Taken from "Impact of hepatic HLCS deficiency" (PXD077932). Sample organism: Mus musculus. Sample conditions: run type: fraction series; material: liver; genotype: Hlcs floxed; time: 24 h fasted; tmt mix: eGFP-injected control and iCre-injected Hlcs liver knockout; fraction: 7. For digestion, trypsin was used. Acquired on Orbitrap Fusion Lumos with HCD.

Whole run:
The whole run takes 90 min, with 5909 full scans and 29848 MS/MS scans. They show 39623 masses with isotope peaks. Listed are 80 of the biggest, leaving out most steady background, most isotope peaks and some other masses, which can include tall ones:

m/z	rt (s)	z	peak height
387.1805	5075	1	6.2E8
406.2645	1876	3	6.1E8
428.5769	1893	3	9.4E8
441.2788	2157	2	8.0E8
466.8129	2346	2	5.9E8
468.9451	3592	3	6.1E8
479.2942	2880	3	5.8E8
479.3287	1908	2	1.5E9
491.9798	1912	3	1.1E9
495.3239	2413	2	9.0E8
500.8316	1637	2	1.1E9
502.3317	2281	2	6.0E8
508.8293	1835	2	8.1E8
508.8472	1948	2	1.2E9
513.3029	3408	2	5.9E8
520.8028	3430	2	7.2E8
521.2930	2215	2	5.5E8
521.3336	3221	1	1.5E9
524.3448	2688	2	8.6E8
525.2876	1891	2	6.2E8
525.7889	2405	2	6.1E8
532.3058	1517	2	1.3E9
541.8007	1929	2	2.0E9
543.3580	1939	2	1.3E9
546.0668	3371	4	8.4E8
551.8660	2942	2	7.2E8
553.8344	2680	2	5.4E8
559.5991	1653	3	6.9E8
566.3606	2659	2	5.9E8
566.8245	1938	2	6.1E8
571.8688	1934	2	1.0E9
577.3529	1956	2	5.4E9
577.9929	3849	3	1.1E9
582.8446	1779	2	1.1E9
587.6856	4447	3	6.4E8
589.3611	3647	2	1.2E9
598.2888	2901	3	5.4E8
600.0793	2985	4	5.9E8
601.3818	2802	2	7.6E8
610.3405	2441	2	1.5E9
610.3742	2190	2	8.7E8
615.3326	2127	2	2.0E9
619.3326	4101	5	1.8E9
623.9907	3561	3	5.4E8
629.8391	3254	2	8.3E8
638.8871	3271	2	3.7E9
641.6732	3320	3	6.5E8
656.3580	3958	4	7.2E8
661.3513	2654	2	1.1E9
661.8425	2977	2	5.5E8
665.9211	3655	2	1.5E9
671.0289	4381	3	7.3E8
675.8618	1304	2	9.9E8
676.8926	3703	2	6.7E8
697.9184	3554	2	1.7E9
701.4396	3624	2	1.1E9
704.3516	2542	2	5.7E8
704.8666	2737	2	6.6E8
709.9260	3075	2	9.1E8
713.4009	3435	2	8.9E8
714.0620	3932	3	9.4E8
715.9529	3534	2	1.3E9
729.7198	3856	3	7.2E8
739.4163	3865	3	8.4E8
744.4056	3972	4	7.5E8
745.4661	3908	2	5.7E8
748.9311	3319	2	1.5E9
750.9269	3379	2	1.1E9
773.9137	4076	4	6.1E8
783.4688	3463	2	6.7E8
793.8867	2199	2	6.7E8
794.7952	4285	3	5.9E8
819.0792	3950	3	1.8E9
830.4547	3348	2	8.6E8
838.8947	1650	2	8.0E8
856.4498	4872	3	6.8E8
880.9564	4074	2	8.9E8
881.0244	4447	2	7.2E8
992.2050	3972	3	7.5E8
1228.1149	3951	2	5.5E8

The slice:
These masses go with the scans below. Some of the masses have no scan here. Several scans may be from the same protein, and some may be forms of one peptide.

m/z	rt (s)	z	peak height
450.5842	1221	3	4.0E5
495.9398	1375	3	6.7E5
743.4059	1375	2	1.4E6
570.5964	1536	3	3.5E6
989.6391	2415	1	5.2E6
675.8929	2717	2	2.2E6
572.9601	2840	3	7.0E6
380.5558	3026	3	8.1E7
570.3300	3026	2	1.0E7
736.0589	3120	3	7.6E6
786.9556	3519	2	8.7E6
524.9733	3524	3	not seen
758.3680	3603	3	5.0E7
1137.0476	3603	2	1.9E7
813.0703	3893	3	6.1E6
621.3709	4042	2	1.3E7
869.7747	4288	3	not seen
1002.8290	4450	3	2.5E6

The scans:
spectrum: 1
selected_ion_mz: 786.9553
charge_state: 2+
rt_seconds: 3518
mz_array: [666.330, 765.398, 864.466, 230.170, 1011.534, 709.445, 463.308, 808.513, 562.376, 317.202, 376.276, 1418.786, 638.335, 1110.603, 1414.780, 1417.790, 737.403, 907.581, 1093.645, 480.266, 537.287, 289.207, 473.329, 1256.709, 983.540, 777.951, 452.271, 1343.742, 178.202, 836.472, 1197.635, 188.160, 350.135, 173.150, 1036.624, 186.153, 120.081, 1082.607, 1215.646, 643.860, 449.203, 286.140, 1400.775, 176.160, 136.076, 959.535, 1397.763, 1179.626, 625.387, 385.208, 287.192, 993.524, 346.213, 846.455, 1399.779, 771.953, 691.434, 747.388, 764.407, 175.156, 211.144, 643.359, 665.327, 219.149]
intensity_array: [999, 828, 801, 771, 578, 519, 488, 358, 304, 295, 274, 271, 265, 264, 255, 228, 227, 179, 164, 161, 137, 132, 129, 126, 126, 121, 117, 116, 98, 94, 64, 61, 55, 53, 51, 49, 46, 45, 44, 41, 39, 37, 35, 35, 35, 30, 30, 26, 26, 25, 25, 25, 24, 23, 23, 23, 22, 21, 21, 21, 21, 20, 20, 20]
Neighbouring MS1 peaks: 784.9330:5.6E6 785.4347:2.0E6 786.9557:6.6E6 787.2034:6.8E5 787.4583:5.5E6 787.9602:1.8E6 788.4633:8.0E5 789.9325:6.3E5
Peptide call: [TMT6plex]-SYGEVVFVSK[TMT6plex]
Conf.: confident, 99%
Alternatives: none in contention
Peak identities:
- 666.330: b4
- 765.398: b5
- 864.466: b6
- 230.170: tag ion
- 1011.534: b7
- 709.445: y4
- 463.308: y2
- 808.513: y5
- 562.376: y3
- 317.202: b1
- 376.276: y1
- 638.335: a4
- 1110.603: b8
- 737.403: a5
- 907.581: y6
- 1093.645: y8
- 480.266: b2
- 537.287: b3
- 289.207: a1
- 1256.709: y9
- 983.540: a7
- 777.951: precursor-H2O++
- 452.271: a2
- 836.472: a6
- 1197.635: b9
- 350.135: internal YGE
- 1036.624: y7
- 120.081: Imm-F
- 1082.607: a8
- 449.203: internal YGEV
- 286.140: internal GEV
- 136.076: Imm-Y
- 1179.626: b9-H2O
- 385.208: internal GEVV
- 993.524: b7-H2O
- 346.213: internal VVF
- 846.455: b6-H2O
- 691.434: y4-H2O
- 747.388: b5-H2O

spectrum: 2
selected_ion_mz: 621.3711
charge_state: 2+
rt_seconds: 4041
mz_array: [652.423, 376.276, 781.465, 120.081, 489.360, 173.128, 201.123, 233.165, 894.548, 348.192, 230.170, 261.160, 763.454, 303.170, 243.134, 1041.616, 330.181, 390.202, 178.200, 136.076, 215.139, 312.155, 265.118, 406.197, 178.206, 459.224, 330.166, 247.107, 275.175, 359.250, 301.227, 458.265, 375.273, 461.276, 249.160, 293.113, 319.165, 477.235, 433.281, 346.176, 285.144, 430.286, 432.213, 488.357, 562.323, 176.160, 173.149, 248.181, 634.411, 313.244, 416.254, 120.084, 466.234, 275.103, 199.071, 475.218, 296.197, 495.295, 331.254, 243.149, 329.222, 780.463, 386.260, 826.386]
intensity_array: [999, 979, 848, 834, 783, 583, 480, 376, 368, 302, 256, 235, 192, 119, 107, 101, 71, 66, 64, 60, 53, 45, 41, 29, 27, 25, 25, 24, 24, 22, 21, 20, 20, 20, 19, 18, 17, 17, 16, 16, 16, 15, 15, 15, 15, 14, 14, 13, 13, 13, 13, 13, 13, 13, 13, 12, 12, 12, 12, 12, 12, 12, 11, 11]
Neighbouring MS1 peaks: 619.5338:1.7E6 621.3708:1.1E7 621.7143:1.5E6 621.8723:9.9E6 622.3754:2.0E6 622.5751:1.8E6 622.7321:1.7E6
Peptide call: EFLTVYIK[TMT6plex]
Conf.: fairly confident, 85%
Alternatives: other [doubtful, 15%]
Peak identities:
- 652.423: y3
- 376.276: y1
- 120.081: Imm-F
- 489.360: y2
- 173.128: internal TV-CO
- 201.123: internal TV
- 233.165: internal FL-CO
- 230.170: tag ion
- 261.160: internal FL
- 390.202: b3
- 136.076: Imm-Y
- 215.139: internal LT
- 359.250: y1-NH3
- 461.276: internal FLTV
- 634.411: y3-H2O

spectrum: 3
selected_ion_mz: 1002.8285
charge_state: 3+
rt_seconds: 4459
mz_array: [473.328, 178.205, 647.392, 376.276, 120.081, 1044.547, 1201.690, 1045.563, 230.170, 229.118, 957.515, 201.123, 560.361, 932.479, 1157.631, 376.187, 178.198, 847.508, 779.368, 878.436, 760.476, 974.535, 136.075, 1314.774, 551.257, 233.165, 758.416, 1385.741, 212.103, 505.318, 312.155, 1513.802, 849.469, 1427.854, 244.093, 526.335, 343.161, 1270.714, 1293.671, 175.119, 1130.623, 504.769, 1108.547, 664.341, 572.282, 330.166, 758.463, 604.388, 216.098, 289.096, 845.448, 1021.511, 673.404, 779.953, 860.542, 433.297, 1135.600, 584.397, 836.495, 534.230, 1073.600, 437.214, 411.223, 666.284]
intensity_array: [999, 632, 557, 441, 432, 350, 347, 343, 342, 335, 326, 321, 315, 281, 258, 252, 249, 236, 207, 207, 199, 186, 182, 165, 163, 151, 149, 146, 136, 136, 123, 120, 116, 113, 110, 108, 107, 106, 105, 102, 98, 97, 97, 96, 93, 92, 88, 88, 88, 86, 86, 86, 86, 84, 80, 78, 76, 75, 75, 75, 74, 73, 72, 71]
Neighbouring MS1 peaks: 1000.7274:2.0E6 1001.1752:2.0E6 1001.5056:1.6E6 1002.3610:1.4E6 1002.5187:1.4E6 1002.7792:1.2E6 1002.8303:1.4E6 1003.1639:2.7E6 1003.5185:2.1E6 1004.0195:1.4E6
Peptide call: DLFLQGAYDTISQNFGTC[Carbamidomethyl]QSLSSPK[TMT6plex]
Conf.: fairly confident, 90%
Alternatives: none in contention
Peak identities:
- 473.328: y2
- 647.392: y4
- 376.276: y1
- 120.081: Imm-F
- 230.170: tag ion
- 229.118: b2
- 201.123: a2
- 560.361: y3
- 376.187: b3
- 847.508: y6
- 760.476: y5
- 136.075: Imm-Y
- 312.155: internal DTI-H2O
- 1293.671: y10
- 330.166: internal DTI
- 1135.600: y8

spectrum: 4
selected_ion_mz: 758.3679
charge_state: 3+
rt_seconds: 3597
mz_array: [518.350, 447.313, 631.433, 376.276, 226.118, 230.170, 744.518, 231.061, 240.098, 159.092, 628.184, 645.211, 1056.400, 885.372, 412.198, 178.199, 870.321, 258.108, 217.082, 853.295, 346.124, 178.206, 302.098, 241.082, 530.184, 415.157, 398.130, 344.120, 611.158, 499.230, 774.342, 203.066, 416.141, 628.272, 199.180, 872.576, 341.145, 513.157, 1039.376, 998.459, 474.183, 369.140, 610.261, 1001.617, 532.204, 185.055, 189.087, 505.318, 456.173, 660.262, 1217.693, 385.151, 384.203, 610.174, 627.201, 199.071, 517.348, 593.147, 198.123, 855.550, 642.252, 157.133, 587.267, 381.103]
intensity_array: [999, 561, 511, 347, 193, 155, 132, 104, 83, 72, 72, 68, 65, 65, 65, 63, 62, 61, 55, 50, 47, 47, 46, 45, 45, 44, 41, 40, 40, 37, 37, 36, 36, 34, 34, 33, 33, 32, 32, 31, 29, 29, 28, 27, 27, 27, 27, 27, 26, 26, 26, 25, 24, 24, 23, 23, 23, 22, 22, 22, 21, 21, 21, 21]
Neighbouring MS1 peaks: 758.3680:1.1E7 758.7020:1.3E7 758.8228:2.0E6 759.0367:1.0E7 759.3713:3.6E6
Peptide call: DDANNDPQWSEEQLIAAK[TMT6plex]
Conf.: confident, 99%
Alternatives: none in contention
Peak identities:
- 518.350: y3
- 447.313: y2
- 631.433: y4
- 376.276: y1
- 226.118: internal PQ
- 230.170: tag ion
- 744.518: y5
- 231.061: b2
- 240.098: internal EQ-H2O
- 159.092: Imm-W
- 628.184: b6-NH3
- 645.211: b6
- 1056.400: b9
- 412.198: internal PQW
- 870.321: b8
- 258.108: internal EQ
- 217.082: internal SE
- 853.295: b8-NH3
- 346.124: internal SEE
- 302.098: b3
- 530.184: b5
- 415.157: internal DANN
- 398.130: b4-H2O
- 344.120: internal NND
- 499.230: internal PQWS
- 203.066: a2
- 416.141: b4
- 628.272: internal PQWSE
- 872.576: y6
- 341.145: internal DPQ
- 513.157: b5-NH3
- 1039.376: b9-NH3
- 474.183: internal SEEQ
- 1001.617: y7
- 532.204: internal WSEE
- 189.087: internal SE-CO
- 1217.693: y9
- 627.201: b6-H2O
- 199.071: internal SE-H2O
- 198.123: internal PQ-CO
- 855.550: y6-NH3

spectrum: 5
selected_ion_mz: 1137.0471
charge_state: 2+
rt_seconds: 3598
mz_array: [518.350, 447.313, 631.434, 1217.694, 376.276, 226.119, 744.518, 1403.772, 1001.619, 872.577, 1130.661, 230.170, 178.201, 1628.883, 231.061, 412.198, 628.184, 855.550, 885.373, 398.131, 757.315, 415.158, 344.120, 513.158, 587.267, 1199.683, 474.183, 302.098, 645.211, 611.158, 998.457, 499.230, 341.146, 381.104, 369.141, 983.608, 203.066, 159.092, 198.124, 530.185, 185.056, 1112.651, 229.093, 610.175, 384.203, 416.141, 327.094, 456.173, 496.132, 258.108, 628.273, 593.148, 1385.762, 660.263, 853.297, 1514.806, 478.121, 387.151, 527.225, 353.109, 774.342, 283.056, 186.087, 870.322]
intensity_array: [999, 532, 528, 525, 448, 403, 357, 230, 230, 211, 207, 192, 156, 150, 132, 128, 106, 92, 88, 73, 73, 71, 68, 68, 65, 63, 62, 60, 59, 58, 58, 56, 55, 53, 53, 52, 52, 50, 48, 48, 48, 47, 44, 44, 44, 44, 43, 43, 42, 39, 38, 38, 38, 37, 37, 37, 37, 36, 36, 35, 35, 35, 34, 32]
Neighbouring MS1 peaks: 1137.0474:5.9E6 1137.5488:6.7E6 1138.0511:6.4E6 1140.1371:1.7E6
The same neutral mass as scan 4, at another charge and at about the same time. Recurring here: that scan's y1, y2, y3, y4, y5, y6, y7 and y9.
Peptide call: DDANNDPQWSEEQLIAAK[TMT6plex]
Conf.: confident, 99%
Alternatives: none in contention
Peak identities:
- 518.350: y3
- 447.313: y2
- 631.434: y4
- 1217.694: y9
- 376.276: y1
- 226.119: internal PQ
- 744.518: y5
- 1403.772: y10
- 1001.619: y7
- 872.577: y6
- 1130.661: y8
- 230.170: tag ion
- 1628.883: y12
- 231.061: b2
- 412.198: internal PQW
- 628.184: b6-NH3
- 855.550: y6-NH3
- 398.131: b4-H2O
- 757.315: internal PQWSEE
- 415.158: internal DANN
- 344.120: internal NND
- 513.158: b5-NH3
- 1199.683: y9-H2O
- 474.183: internal SEEQ
- 302.098: b3
- 645.211: b6
- 499.230: internal PQWS
- 341.146: internal DPQ
- 369.141: internal EEQ-H2O
- 983.608: y7-H2O
- 203.066: a2
- 159.092: Imm-W
- 198.124: internal PQ-CO
- 530.185: b5
- 1112.651: y8-H2O
- 229.093: internal NN
- 416.141: b4
- 258.108: internal EQ
- 628.273: internal PQWSE
- 1385.762: y10-H2O
- 853.297: b8-NH3
- 1514.806: y11-NH3
- 387.151: internal EEQ
- 527.225: internal DPQW
- 186.087: internal AN
- 870.322: b8

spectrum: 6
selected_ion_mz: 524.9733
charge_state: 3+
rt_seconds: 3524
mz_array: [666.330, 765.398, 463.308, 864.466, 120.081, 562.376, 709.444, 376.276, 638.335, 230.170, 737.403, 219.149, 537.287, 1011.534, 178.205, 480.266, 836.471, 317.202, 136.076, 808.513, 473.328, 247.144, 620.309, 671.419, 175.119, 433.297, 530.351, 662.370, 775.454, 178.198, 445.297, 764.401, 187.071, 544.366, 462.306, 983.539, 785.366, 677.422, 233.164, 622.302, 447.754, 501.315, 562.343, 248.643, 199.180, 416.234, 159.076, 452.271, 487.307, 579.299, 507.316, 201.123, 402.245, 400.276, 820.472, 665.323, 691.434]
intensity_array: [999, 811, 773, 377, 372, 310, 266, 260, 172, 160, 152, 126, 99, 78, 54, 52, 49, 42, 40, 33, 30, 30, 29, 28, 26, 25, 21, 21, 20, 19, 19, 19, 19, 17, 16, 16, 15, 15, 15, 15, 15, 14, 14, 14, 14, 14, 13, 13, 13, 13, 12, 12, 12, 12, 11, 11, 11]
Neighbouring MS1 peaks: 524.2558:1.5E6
The same neutral mass as scan 1, in a different charge state and at about the same time. Shared peaks include that scan's b5, b6, b7, y1, y2, y3, y4 and y5.
Peptide call: [TMT6plex]-SYGEVVFVSK[TMT6plex]
Conf.: confident, 99%
Alternatives: none in contention
Peak identities:
- 666.330: b4
- 765.398: b5
- 463.308: y2
- 864.466: b6
- 120.081: Imm-F
- 562.376: y3
- 709.444: y4
- 376.276: y1
- 638.335: a4
- 230.170: tag ion
- 737.403: a5
- 219.149: internal VF-CO
- 537.287: b3
- 1011.534: b7
- 480.266: b2
- 836.471: a6
- 317.202: b1
- 136.076: Imm-Y
- 808.513: y5
- 247.144: internal VF
- 445.297: y2-H2O
- 187.071: internal GE
- 544.366: y3-H2O
- 983.539: a7
- 159.076: internal GE-CO
- 452.271: a2
- 691.434: y4-H2O

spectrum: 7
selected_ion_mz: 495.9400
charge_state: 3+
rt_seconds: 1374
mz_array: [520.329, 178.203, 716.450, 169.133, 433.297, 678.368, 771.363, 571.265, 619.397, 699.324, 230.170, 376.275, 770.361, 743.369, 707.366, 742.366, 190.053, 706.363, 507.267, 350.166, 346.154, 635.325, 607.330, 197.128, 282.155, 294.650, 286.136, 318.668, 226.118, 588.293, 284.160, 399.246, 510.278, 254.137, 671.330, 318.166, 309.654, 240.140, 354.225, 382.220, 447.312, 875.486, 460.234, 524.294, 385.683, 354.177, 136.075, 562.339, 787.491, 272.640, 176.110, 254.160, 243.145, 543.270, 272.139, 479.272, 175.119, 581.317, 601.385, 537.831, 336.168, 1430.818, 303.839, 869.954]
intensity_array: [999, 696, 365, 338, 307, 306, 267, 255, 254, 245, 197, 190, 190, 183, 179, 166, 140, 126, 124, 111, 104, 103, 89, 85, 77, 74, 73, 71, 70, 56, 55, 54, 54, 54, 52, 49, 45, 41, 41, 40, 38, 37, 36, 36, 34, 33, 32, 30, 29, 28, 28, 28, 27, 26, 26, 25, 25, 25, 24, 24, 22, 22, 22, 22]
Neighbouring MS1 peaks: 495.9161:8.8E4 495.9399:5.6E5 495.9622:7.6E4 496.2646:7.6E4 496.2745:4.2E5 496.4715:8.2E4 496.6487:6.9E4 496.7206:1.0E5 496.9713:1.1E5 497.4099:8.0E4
Peptide call: [Acetyl]-M[Oxidation]RPQQAPVSGK[TMT6plex]
Conf.: confident, 99%
Alternatives: none in contention
Peak identities:
- 520.329: y3
- 716.450: y5
- 169.133: internal PV-CO
- 433.297: y2
- 571.265: b4
- 619.397: y4
- 699.324: b5
- 230.170: tag ion
- 376.275: y1
- 770.361: b6
- 742.366: a6
- 190.053: b1
- 706.363: b6-CH4SO
- 507.267: b4-CH4SO
- 350.166: b5++
- 346.154: b2
- 635.325: b5-CH4SO
- 197.128: internal PV
- 282.155: b2-CH4SO
- 286.136: b4++
- 226.118: internal PQ
- 284.160: internal PVS
- 510.278: internal RPQQ
- 671.330: a5
- 382.220: internal RPQ
- 385.683: b6++
- 354.177: internal PQQ
- 787.491: y6
- 254.160: internal RP
- 543.270: a4
- 601.385: y4-H2O

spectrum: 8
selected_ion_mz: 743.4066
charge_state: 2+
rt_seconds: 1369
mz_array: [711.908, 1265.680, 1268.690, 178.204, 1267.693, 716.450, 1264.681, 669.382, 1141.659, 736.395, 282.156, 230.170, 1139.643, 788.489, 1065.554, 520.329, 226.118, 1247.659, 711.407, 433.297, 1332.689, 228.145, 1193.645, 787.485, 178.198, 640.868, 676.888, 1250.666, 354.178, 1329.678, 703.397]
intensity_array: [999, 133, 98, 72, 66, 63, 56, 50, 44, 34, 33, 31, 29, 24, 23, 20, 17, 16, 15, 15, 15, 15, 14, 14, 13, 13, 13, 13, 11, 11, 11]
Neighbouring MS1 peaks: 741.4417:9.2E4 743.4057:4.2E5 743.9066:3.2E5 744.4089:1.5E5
The same neutral mass as scan 7, at another charge and at about the same time. The peaks in common include that scan's y2, y3, y5 and y6.
Peptide call: [Acetyl]-M[Oxidation]RPQQAPVSGK[TMT6plex]
Conf.: fairly confident, 90%
Alternatives: none in contention
Peak identities:
- 716.450: y5
- 282.156: b2-CH4SO
- 230.170: tag ion
- 520.329: y3
- 711.407: precursor-CH4SO++
- 433.297: y2
- 787.485: y6

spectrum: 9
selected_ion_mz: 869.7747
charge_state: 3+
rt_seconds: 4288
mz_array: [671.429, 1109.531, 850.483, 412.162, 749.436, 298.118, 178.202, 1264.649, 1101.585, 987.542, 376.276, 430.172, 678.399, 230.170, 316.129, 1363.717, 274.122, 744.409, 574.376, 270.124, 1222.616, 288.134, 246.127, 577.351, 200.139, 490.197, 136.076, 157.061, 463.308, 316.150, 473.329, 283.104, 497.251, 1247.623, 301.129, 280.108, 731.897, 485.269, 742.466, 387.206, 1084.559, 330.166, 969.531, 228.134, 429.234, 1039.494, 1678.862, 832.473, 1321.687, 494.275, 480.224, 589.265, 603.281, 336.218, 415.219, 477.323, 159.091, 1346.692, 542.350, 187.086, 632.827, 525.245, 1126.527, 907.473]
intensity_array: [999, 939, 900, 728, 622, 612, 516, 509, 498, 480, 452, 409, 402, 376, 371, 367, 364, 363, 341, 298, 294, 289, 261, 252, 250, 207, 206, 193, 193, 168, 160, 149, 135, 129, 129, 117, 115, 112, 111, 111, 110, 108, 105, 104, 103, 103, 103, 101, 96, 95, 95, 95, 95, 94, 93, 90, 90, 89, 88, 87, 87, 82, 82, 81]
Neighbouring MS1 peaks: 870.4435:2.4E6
Peptide call: EWNILC[Carbamidomethyl]ITDVVYNHTATNSK[TMT6plex]
Conf.: confident, 99%
Alternatives: none in contention
Peak identities:
- 850.483: y6
- 412.162: b3-H2O
- 749.436: y5
- 298.118: b2-H2O
- 1264.649: y9
- 1101.585: y8
- 987.542: y7
- 376.276: y1
- 430.172: b3
- 678.399: y4
- 230.170: tag ion
- 316.129: b2
- 1363.717: y10
- 274.122: internal LC[Carbamidomethyl]
- 288.134: a2
- 246.127: internal LC[Carbamidomethyl]-CO
- 577.351: y3
- 200.139: internal NI-CO
- 490.197: internal C[Carbamidomethyl]ITD
- 136.076: Imm-Y
- 463.308: y2
- 316.150: internal TDV
- 1247.623: y9-NH3
- 301.129: internal WN
- 731.897: y11++
- 485.269: y7-H2O++
- 387.206: internal ILC[Carbamidomethyl]
- 1084.559: y8-NH3
- 330.166: internal ITD
- 969.531: y7-H2O
- 228.134: internal NI
- 429.234: internal ITDV
- 1678.862: y13
- 832.473: y6-H2O
- 494.275: y7++
- 415.219: internal TDVV
- 159.091: Imm-W
- 1346.692: y10-NH3
- 632.827: y9++
- 525.245: b4-H2O

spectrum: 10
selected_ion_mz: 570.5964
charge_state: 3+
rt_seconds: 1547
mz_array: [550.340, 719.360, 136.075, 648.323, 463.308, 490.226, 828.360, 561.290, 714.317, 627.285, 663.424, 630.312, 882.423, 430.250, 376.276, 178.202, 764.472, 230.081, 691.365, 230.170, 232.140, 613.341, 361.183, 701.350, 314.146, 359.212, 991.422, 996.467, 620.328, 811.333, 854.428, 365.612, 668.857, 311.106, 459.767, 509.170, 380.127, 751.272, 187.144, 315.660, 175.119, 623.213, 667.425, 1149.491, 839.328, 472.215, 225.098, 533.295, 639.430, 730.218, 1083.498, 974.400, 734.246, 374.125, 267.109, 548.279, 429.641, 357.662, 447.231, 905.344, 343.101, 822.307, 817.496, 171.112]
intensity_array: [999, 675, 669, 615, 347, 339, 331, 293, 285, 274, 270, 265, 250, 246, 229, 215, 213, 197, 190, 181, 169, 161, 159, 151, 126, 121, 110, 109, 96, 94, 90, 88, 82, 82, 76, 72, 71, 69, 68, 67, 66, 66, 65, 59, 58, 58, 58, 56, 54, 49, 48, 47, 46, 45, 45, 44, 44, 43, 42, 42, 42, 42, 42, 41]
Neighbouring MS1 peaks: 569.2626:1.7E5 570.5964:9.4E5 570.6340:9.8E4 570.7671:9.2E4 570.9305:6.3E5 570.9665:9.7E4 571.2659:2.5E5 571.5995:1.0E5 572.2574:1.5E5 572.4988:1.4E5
Peptide call: [TMT6plex]-EAMSAYNSHEEGR
Conf.: confident, 99%
Alternatives: none in contention
Peak identities:
- 719.360: b5
- 136.075: Imm-Y
- 648.323: b4
- 490.226: y4
- 828.360: y7
- 561.290: b3
- 714.317: y6
- 627.285: y5
- 630.312: b4-H2O
- 882.423: b6
- 430.250: b2
- 691.365: a5
- 230.170: tag ion
- 232.140: y2
- 361.183: y3
- 701.350: b5-H2O
- 314.146: y5++
- 359.212: b1
- 991.422: y8
- 996.467: b7
- 620.328: a4
- 811.333: y7-NH3
- 854.428: a6
- 175.119: y1
- 1149.491: y10
- 472.215: y4-H2O
- 225.098: internal SH
- 533.295: a3
- 1083.498: b8
- 974.400: y8-NH3
- 267.109: internal HE
- 357.662: y6++

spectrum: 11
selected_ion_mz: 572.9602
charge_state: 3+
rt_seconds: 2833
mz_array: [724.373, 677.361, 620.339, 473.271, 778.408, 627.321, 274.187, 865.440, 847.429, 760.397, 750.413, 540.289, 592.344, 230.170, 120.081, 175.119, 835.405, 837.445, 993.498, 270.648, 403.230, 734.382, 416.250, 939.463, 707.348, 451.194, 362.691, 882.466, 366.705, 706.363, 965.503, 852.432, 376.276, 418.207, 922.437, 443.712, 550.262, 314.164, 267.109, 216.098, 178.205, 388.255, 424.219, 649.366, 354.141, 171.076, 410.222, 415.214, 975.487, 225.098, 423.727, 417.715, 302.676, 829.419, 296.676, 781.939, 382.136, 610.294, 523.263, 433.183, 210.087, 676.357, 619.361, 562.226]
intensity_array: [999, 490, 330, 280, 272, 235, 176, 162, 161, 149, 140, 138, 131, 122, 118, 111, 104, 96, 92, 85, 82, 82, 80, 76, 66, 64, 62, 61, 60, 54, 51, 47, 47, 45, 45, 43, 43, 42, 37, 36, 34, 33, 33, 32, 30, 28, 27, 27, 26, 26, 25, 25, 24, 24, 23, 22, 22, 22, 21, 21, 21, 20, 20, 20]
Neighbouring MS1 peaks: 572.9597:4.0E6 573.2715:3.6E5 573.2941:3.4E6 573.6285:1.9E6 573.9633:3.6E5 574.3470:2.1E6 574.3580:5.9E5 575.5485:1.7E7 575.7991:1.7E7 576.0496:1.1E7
Peptide call: [TMT6plex]-WGFGTSQPSHEVR
Conf.: confident, 99%
Alternatives: none in contention
Peak identities:
- 724.373: y6
- 677.361: b4
- 620.339: b3
- 473.271: b2
- 778.408: b5
- 627.321: y5
- 274.187: y2
- 865.440: b6
- 847.429: b6-H2O
- 760.397: b5-H2O
- 750.413: a5
- 540.289: y4
- 592.344: a3
- 230.170: tag ion
- 120.081: Imm-F
- 175.119: y1
- 835.405: y7-NH3
- 837.445: a6
- 993.498: b7
- 270.648: y4++
- 403.230: y3
- 416.250: b1
- 939.463: y8
- 707.348: y6-NH3
- 451.194: internal PSHE
- 362.691: y6++
- 706.363: y6-H2O
- 965.503: a7
- 852.432: y7
- 418.207: y7-NH3++
- 922.437: y8-NH3
- 550.262: internal PSHEV
- 314.164: y5++
- 267.109: internal HE
- 216.098: internal SQ
- 388.255: a1
- 649.366: a4
- 354.141: internal SHE
- 975.487: b7-H2O
- 225.098: internal SH
- 417.715: y7-H2O++
- 610.294: y5-NH3
- 523.263: y4-NH3

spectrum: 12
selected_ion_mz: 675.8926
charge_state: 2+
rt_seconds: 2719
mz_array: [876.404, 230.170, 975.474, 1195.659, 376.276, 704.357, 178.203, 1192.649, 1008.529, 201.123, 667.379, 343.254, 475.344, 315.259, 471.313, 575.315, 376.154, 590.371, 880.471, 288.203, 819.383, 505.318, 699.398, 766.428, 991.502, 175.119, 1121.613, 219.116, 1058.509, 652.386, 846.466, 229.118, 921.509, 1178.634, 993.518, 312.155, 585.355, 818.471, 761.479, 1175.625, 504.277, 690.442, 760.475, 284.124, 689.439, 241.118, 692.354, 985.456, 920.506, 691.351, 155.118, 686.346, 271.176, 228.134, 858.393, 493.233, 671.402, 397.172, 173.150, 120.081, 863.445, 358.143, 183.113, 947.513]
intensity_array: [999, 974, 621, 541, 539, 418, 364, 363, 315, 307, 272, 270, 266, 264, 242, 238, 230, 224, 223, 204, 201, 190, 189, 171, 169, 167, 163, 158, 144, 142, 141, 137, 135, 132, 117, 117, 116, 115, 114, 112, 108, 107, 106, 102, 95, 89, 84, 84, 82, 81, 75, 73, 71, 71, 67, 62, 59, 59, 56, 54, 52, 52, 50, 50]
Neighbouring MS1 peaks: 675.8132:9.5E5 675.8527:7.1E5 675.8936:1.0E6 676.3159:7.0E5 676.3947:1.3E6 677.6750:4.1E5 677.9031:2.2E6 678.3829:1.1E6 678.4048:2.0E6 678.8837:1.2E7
Peptide call: [TMT6plex]-IQNNFEK[TMT6plex]
Conf.: confident, 99%
Alternatives: none in contention
Peak identities:
- 230.170: tag ion
- 376.276: y1
- 1008.529: y6
- 667.379: precursor-NH3++
- 343.254: b1
- 315.259: a1
- 471.313: b2
- 880.471: y5
- 505.318: y2
- 699.398: b4
- 766.428: y4
- 991.502: y6-NH3
- 652.386: y3
- 846.466: b5
- 585.355: b3
- 818.471: a5
- 671.402: a4
- 120.081: Imm-F
- 863.445: y5-NH3

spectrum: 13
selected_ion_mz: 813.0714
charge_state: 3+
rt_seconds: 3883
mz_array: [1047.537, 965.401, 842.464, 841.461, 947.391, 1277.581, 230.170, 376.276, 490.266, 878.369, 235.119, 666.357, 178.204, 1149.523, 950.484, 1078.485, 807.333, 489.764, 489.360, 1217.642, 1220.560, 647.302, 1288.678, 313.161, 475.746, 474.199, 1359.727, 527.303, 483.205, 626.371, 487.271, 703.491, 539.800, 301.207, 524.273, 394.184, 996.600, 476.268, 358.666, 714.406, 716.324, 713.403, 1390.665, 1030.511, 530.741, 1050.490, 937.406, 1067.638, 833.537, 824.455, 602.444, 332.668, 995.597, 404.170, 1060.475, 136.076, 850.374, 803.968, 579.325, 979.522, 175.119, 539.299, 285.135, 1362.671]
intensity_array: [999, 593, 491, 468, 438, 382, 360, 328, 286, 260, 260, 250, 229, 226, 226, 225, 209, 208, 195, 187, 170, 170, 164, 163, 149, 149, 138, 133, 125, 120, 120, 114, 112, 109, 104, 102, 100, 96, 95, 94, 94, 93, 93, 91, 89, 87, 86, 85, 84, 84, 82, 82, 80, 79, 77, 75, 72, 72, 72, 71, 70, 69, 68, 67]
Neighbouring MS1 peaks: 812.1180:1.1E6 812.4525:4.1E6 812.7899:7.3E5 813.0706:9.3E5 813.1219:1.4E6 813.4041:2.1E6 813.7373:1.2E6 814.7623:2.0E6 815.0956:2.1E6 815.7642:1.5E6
Peptide call: [TMT6plex]-EQC[Carbamidomethyl]C[Carbamidomethyl]ASLAAGLPHFSSGLFR
Conf.: confident, 99%
Alternatives: none in contention
Peak identities:
- 1047.537: y9
- 965.401: b6
- 947.391: b6-H2O
- 1277.581: b10
- 230.170: tag ion
- 878.369: b5
- 235.119: internal PH
- 666.357: y6
- 1149.523: b8
- 950.484: y8
- 1078.485: b7
- 807.333: b4
- 1217.642: y11
- 1220.560: b9
- 647.302: b3
- 1288.678: y12
- 475.746: y8++
- 1359.727: y13
- 487.271: b2
- 524.273: y9++
- 1390.665: b11
- 1030.511: y9-NH3
- 1050.490: a7
- 937.406: a6
- 1060.475: b7-H2O
- 850.374: a5
- 579.325: y5
- 175.119: y1
- 285.135: internal HF
- 1362.671: a11

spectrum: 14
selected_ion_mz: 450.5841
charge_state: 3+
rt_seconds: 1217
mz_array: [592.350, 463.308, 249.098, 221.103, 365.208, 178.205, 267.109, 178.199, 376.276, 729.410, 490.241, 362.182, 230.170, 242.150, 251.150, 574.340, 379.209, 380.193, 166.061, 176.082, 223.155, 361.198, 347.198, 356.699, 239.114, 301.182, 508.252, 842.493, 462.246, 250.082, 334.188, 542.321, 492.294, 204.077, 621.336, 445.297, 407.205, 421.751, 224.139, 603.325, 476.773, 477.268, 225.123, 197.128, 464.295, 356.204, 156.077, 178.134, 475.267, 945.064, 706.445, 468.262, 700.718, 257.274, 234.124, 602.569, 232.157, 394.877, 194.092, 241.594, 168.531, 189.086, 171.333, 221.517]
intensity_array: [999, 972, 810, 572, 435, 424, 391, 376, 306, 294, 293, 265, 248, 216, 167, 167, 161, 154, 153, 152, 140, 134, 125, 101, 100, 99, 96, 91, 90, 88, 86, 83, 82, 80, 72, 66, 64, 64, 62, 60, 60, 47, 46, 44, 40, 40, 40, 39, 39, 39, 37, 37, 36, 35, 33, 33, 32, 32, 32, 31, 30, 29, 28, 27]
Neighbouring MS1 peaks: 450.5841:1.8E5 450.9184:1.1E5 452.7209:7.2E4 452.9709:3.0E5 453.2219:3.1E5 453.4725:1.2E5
Peptide call: EHIQLHESK[TMT6plex]
Conf.: confident, 99%
Alternatives: none in contention
Peak identities:
- 592.350: y3
- 463.308: y2
- 249.098: b2-H2O
- 365.208: y4++
- 267.109: b2
- 376.276: y1
- 729.410: y4
- 490.241: b4-H2O
- 362.182: b3-H2O
- 230.170: tag ion
- 242.150: internal IQ
- 251.150: internal HI
- 574.340: y3-H2O
- 379.209: internal HIQ
- 380.193: b3
- 223.155: y2-H2O++
- 356.699: y4-NH3++
- 239.114: a2
- 508.252: b4
- 842.493: y5
- 542.321: y7++
- 492.294: internal HIQL
- 621.336: b5
- 445.297: y2-H2O
- 421.751: y5++
- 603.325: b5-H2O
- 476.773: y6-H2O++
- 477.268: y6-NH3++
- 356.204: y4-H2O++
- 232.157: y2++

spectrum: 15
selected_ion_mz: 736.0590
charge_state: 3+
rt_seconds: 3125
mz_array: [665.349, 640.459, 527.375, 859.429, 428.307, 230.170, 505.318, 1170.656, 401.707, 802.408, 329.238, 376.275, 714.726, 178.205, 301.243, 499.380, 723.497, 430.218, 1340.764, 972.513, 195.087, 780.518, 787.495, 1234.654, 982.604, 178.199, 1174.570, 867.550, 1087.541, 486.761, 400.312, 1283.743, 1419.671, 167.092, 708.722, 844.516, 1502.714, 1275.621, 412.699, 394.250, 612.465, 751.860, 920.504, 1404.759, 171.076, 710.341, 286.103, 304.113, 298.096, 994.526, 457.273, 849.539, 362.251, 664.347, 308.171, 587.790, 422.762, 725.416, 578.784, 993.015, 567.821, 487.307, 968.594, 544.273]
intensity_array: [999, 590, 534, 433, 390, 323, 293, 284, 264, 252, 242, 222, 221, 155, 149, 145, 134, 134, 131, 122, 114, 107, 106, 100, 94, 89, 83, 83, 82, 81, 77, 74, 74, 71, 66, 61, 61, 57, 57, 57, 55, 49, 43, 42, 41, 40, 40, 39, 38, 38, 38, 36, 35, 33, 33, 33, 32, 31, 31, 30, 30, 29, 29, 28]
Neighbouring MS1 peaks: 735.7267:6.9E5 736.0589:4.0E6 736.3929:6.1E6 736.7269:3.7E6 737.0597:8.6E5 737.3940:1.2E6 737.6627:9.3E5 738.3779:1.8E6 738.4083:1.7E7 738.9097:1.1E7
Peptide call: [TMT6plex]-VVVLM[Oxidation]GSTSDLGHC[Carbamidomethyl]EK[TMT6plex]
Conf.: confident, 99%
Alternatives: none in contention
Peak identities:
- 665.349: y3
- 640.459: b4
- 527.375: b3
- 859.429: y5
- 428.307: b2
- 230.170: tag ion
- 505.318: y2
- 1170.656: b10-CH4SO
- 401.707: y4++
- 802.408: y4
- 329.238: b1
- 376.275: y1
- 714.726: precursor-CH4SO+++
- 301.243: a1
- 499.380: a3
- 723.497: b5-CH4SO
- 430.218: y5++
- 1340.764: b12-CH4SO
- 972.513: y6
- 195.087: internal GH
- 780.518: b6-CH4SO
- 787.495: b5
- 1234.654: b10
- 1174.570: y8
- 867.550: b7-CH4SO
- 1087.541: y7
- 486.761: y6++
- 400.312: a2
- 1283.743: b11-CH4SO
- 1419.671: y11
- 167.092: internal GH-CO
- 844.516: b6
- 1502.714: y12-CH4SO
- 1275.621: y9
- 612.465: a4
- 1404.759: b12
- 710.341: y11++
- 286.103: internal TSD-H2O
- 304.113: internal TSD
- 298.096: internal HC[Carbamidomethyl]
- 308.171: internal LGH
- 587.790: y8++
- 578.784: y8-H2O++
- 487.307: y2-H2O
- 968.594: b8-CH4SO
- 544.273: y7++

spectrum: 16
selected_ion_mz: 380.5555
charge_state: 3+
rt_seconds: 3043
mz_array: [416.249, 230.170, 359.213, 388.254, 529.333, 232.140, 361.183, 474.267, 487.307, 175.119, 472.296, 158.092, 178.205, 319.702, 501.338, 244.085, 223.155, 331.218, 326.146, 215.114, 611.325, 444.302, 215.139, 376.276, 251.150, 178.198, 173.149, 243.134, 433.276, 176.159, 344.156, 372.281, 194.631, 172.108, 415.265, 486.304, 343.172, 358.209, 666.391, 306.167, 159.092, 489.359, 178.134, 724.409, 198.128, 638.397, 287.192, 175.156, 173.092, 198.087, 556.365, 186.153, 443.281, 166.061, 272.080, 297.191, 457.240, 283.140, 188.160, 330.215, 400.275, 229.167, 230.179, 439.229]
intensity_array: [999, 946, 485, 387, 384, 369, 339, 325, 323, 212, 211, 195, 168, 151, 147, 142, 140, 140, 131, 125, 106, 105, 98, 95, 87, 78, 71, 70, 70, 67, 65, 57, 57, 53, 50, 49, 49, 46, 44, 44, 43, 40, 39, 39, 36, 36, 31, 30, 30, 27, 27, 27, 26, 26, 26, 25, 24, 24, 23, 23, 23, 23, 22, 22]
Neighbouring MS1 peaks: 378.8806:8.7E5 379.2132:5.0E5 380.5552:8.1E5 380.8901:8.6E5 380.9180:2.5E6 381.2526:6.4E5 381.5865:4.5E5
Peptide call: [TMT6plex]-WIHIEGR
Conf.: confident, 99%
Alternatives: none in contention
Peak identities:
- 416.249: b1
- 230.170: tag ion
- 388.254: a1
- 529.333: b2
- 232.140: y2
- 361.183: y3
- 474.267: y4
- 175.119: y1
- 158.092: y1-NH3
- 501.338: a2
- 223.155: internal IH-CO
- 215.114: y2-NH3
- 611.325: y5
- 215.139: internal IE-CO
- 251.150: internal IH
- 243.134: internal IE
- 344.156: y3-NH3
- 343.172: y3-H2O
- 666.391: b3
- 306.167: y5++
- 159.092: Imm-W
- 724.409: y6
- 638.397: a3
- 457.240: y4-NH3

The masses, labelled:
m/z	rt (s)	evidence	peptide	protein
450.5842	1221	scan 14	EHIQLHESK[TMT6plex]	Agl
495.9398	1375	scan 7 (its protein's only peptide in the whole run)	[Acetyl]-M[Oxidation]RPQQAPVSGK[TMT6plex]	Golga7 (rests on one peptide)
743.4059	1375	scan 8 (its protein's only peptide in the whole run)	[Acetyl]-M[Oxidation]RPQQAPVSGK[TMT6plex]	Golga7 (rests on one peptide)
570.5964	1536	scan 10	[TMT6plex]-EAMSAYNSHEEGR	Agl
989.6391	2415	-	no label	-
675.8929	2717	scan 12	[TMT6plex]-IQNNFEK[TMT6plex]	Agl
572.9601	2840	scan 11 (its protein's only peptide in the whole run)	[TMT6plex]-WGFGTSQPSHEVR	Cyp8b1 (rests on one peptide)
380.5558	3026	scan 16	[TMT6plex]-WIHIEGR	Khk
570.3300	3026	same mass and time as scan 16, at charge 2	[TMT6plex]-WIHIEGR	Khk
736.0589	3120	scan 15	[TMT6plex]-VVVLM[Oxidation]GSTSDLGHC[Carbamidomethyl]EK[TMT6plex]	Paics
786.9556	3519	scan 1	[TMT6plex]-SYGEVVFVSK[TMT6plex]	Khk
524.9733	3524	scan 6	[TMT6plex]-SYGEVVFVSK[TMT6plex]	Khk
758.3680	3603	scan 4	DDANNDPQWSEEQLIAAK[TMT6plex]	Paics
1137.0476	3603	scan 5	DDANNDPQWSEEQLIAAK[TMT6plex]	Paics
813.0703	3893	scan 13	[TMT6plex]-EQC[Carbamidomethyl]C[Carbamidomethyl]ASLAAGLPHFSSGLFR	Agl
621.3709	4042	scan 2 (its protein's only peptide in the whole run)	EFLTVYIK[TMT6plex]	Exoc4 (rests on one peptide)
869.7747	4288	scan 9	EWNILC[Carbamidomethyl]ITDVVYNHTATNSK[TMT6plex]	Agl
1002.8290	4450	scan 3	DLFLQGAYDTISQNFGTC[Carbamidomethyl]QSLSSPK[TMT6plex]	Dpp7

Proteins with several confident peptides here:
- Scans 1, 6 and 16: 2 peptides of Ketohexokinase (Khk, P97328). These scans cover residues 135-141 and 184-193 of its 298 residues.
- Scans 4, 5 and 15: 2 peptides of Bifunctional phosphoribosylaminoimidazole carboxylase/phosphoribosylaminoimidazole succinocarboxamide synthetase (Paics, Q9DCL9). These scans cover residues 132-149 and 268-283 of its 425 residues.
- Scans 9, 10, 12, 13 and 14: 5 peptides of Glycogen debranching enzyme (Agl, F8VPN4). These scans cover residues 207-226, 579-591, 808-816, 1078-1097 and 1331-1337 of its 1532 residues.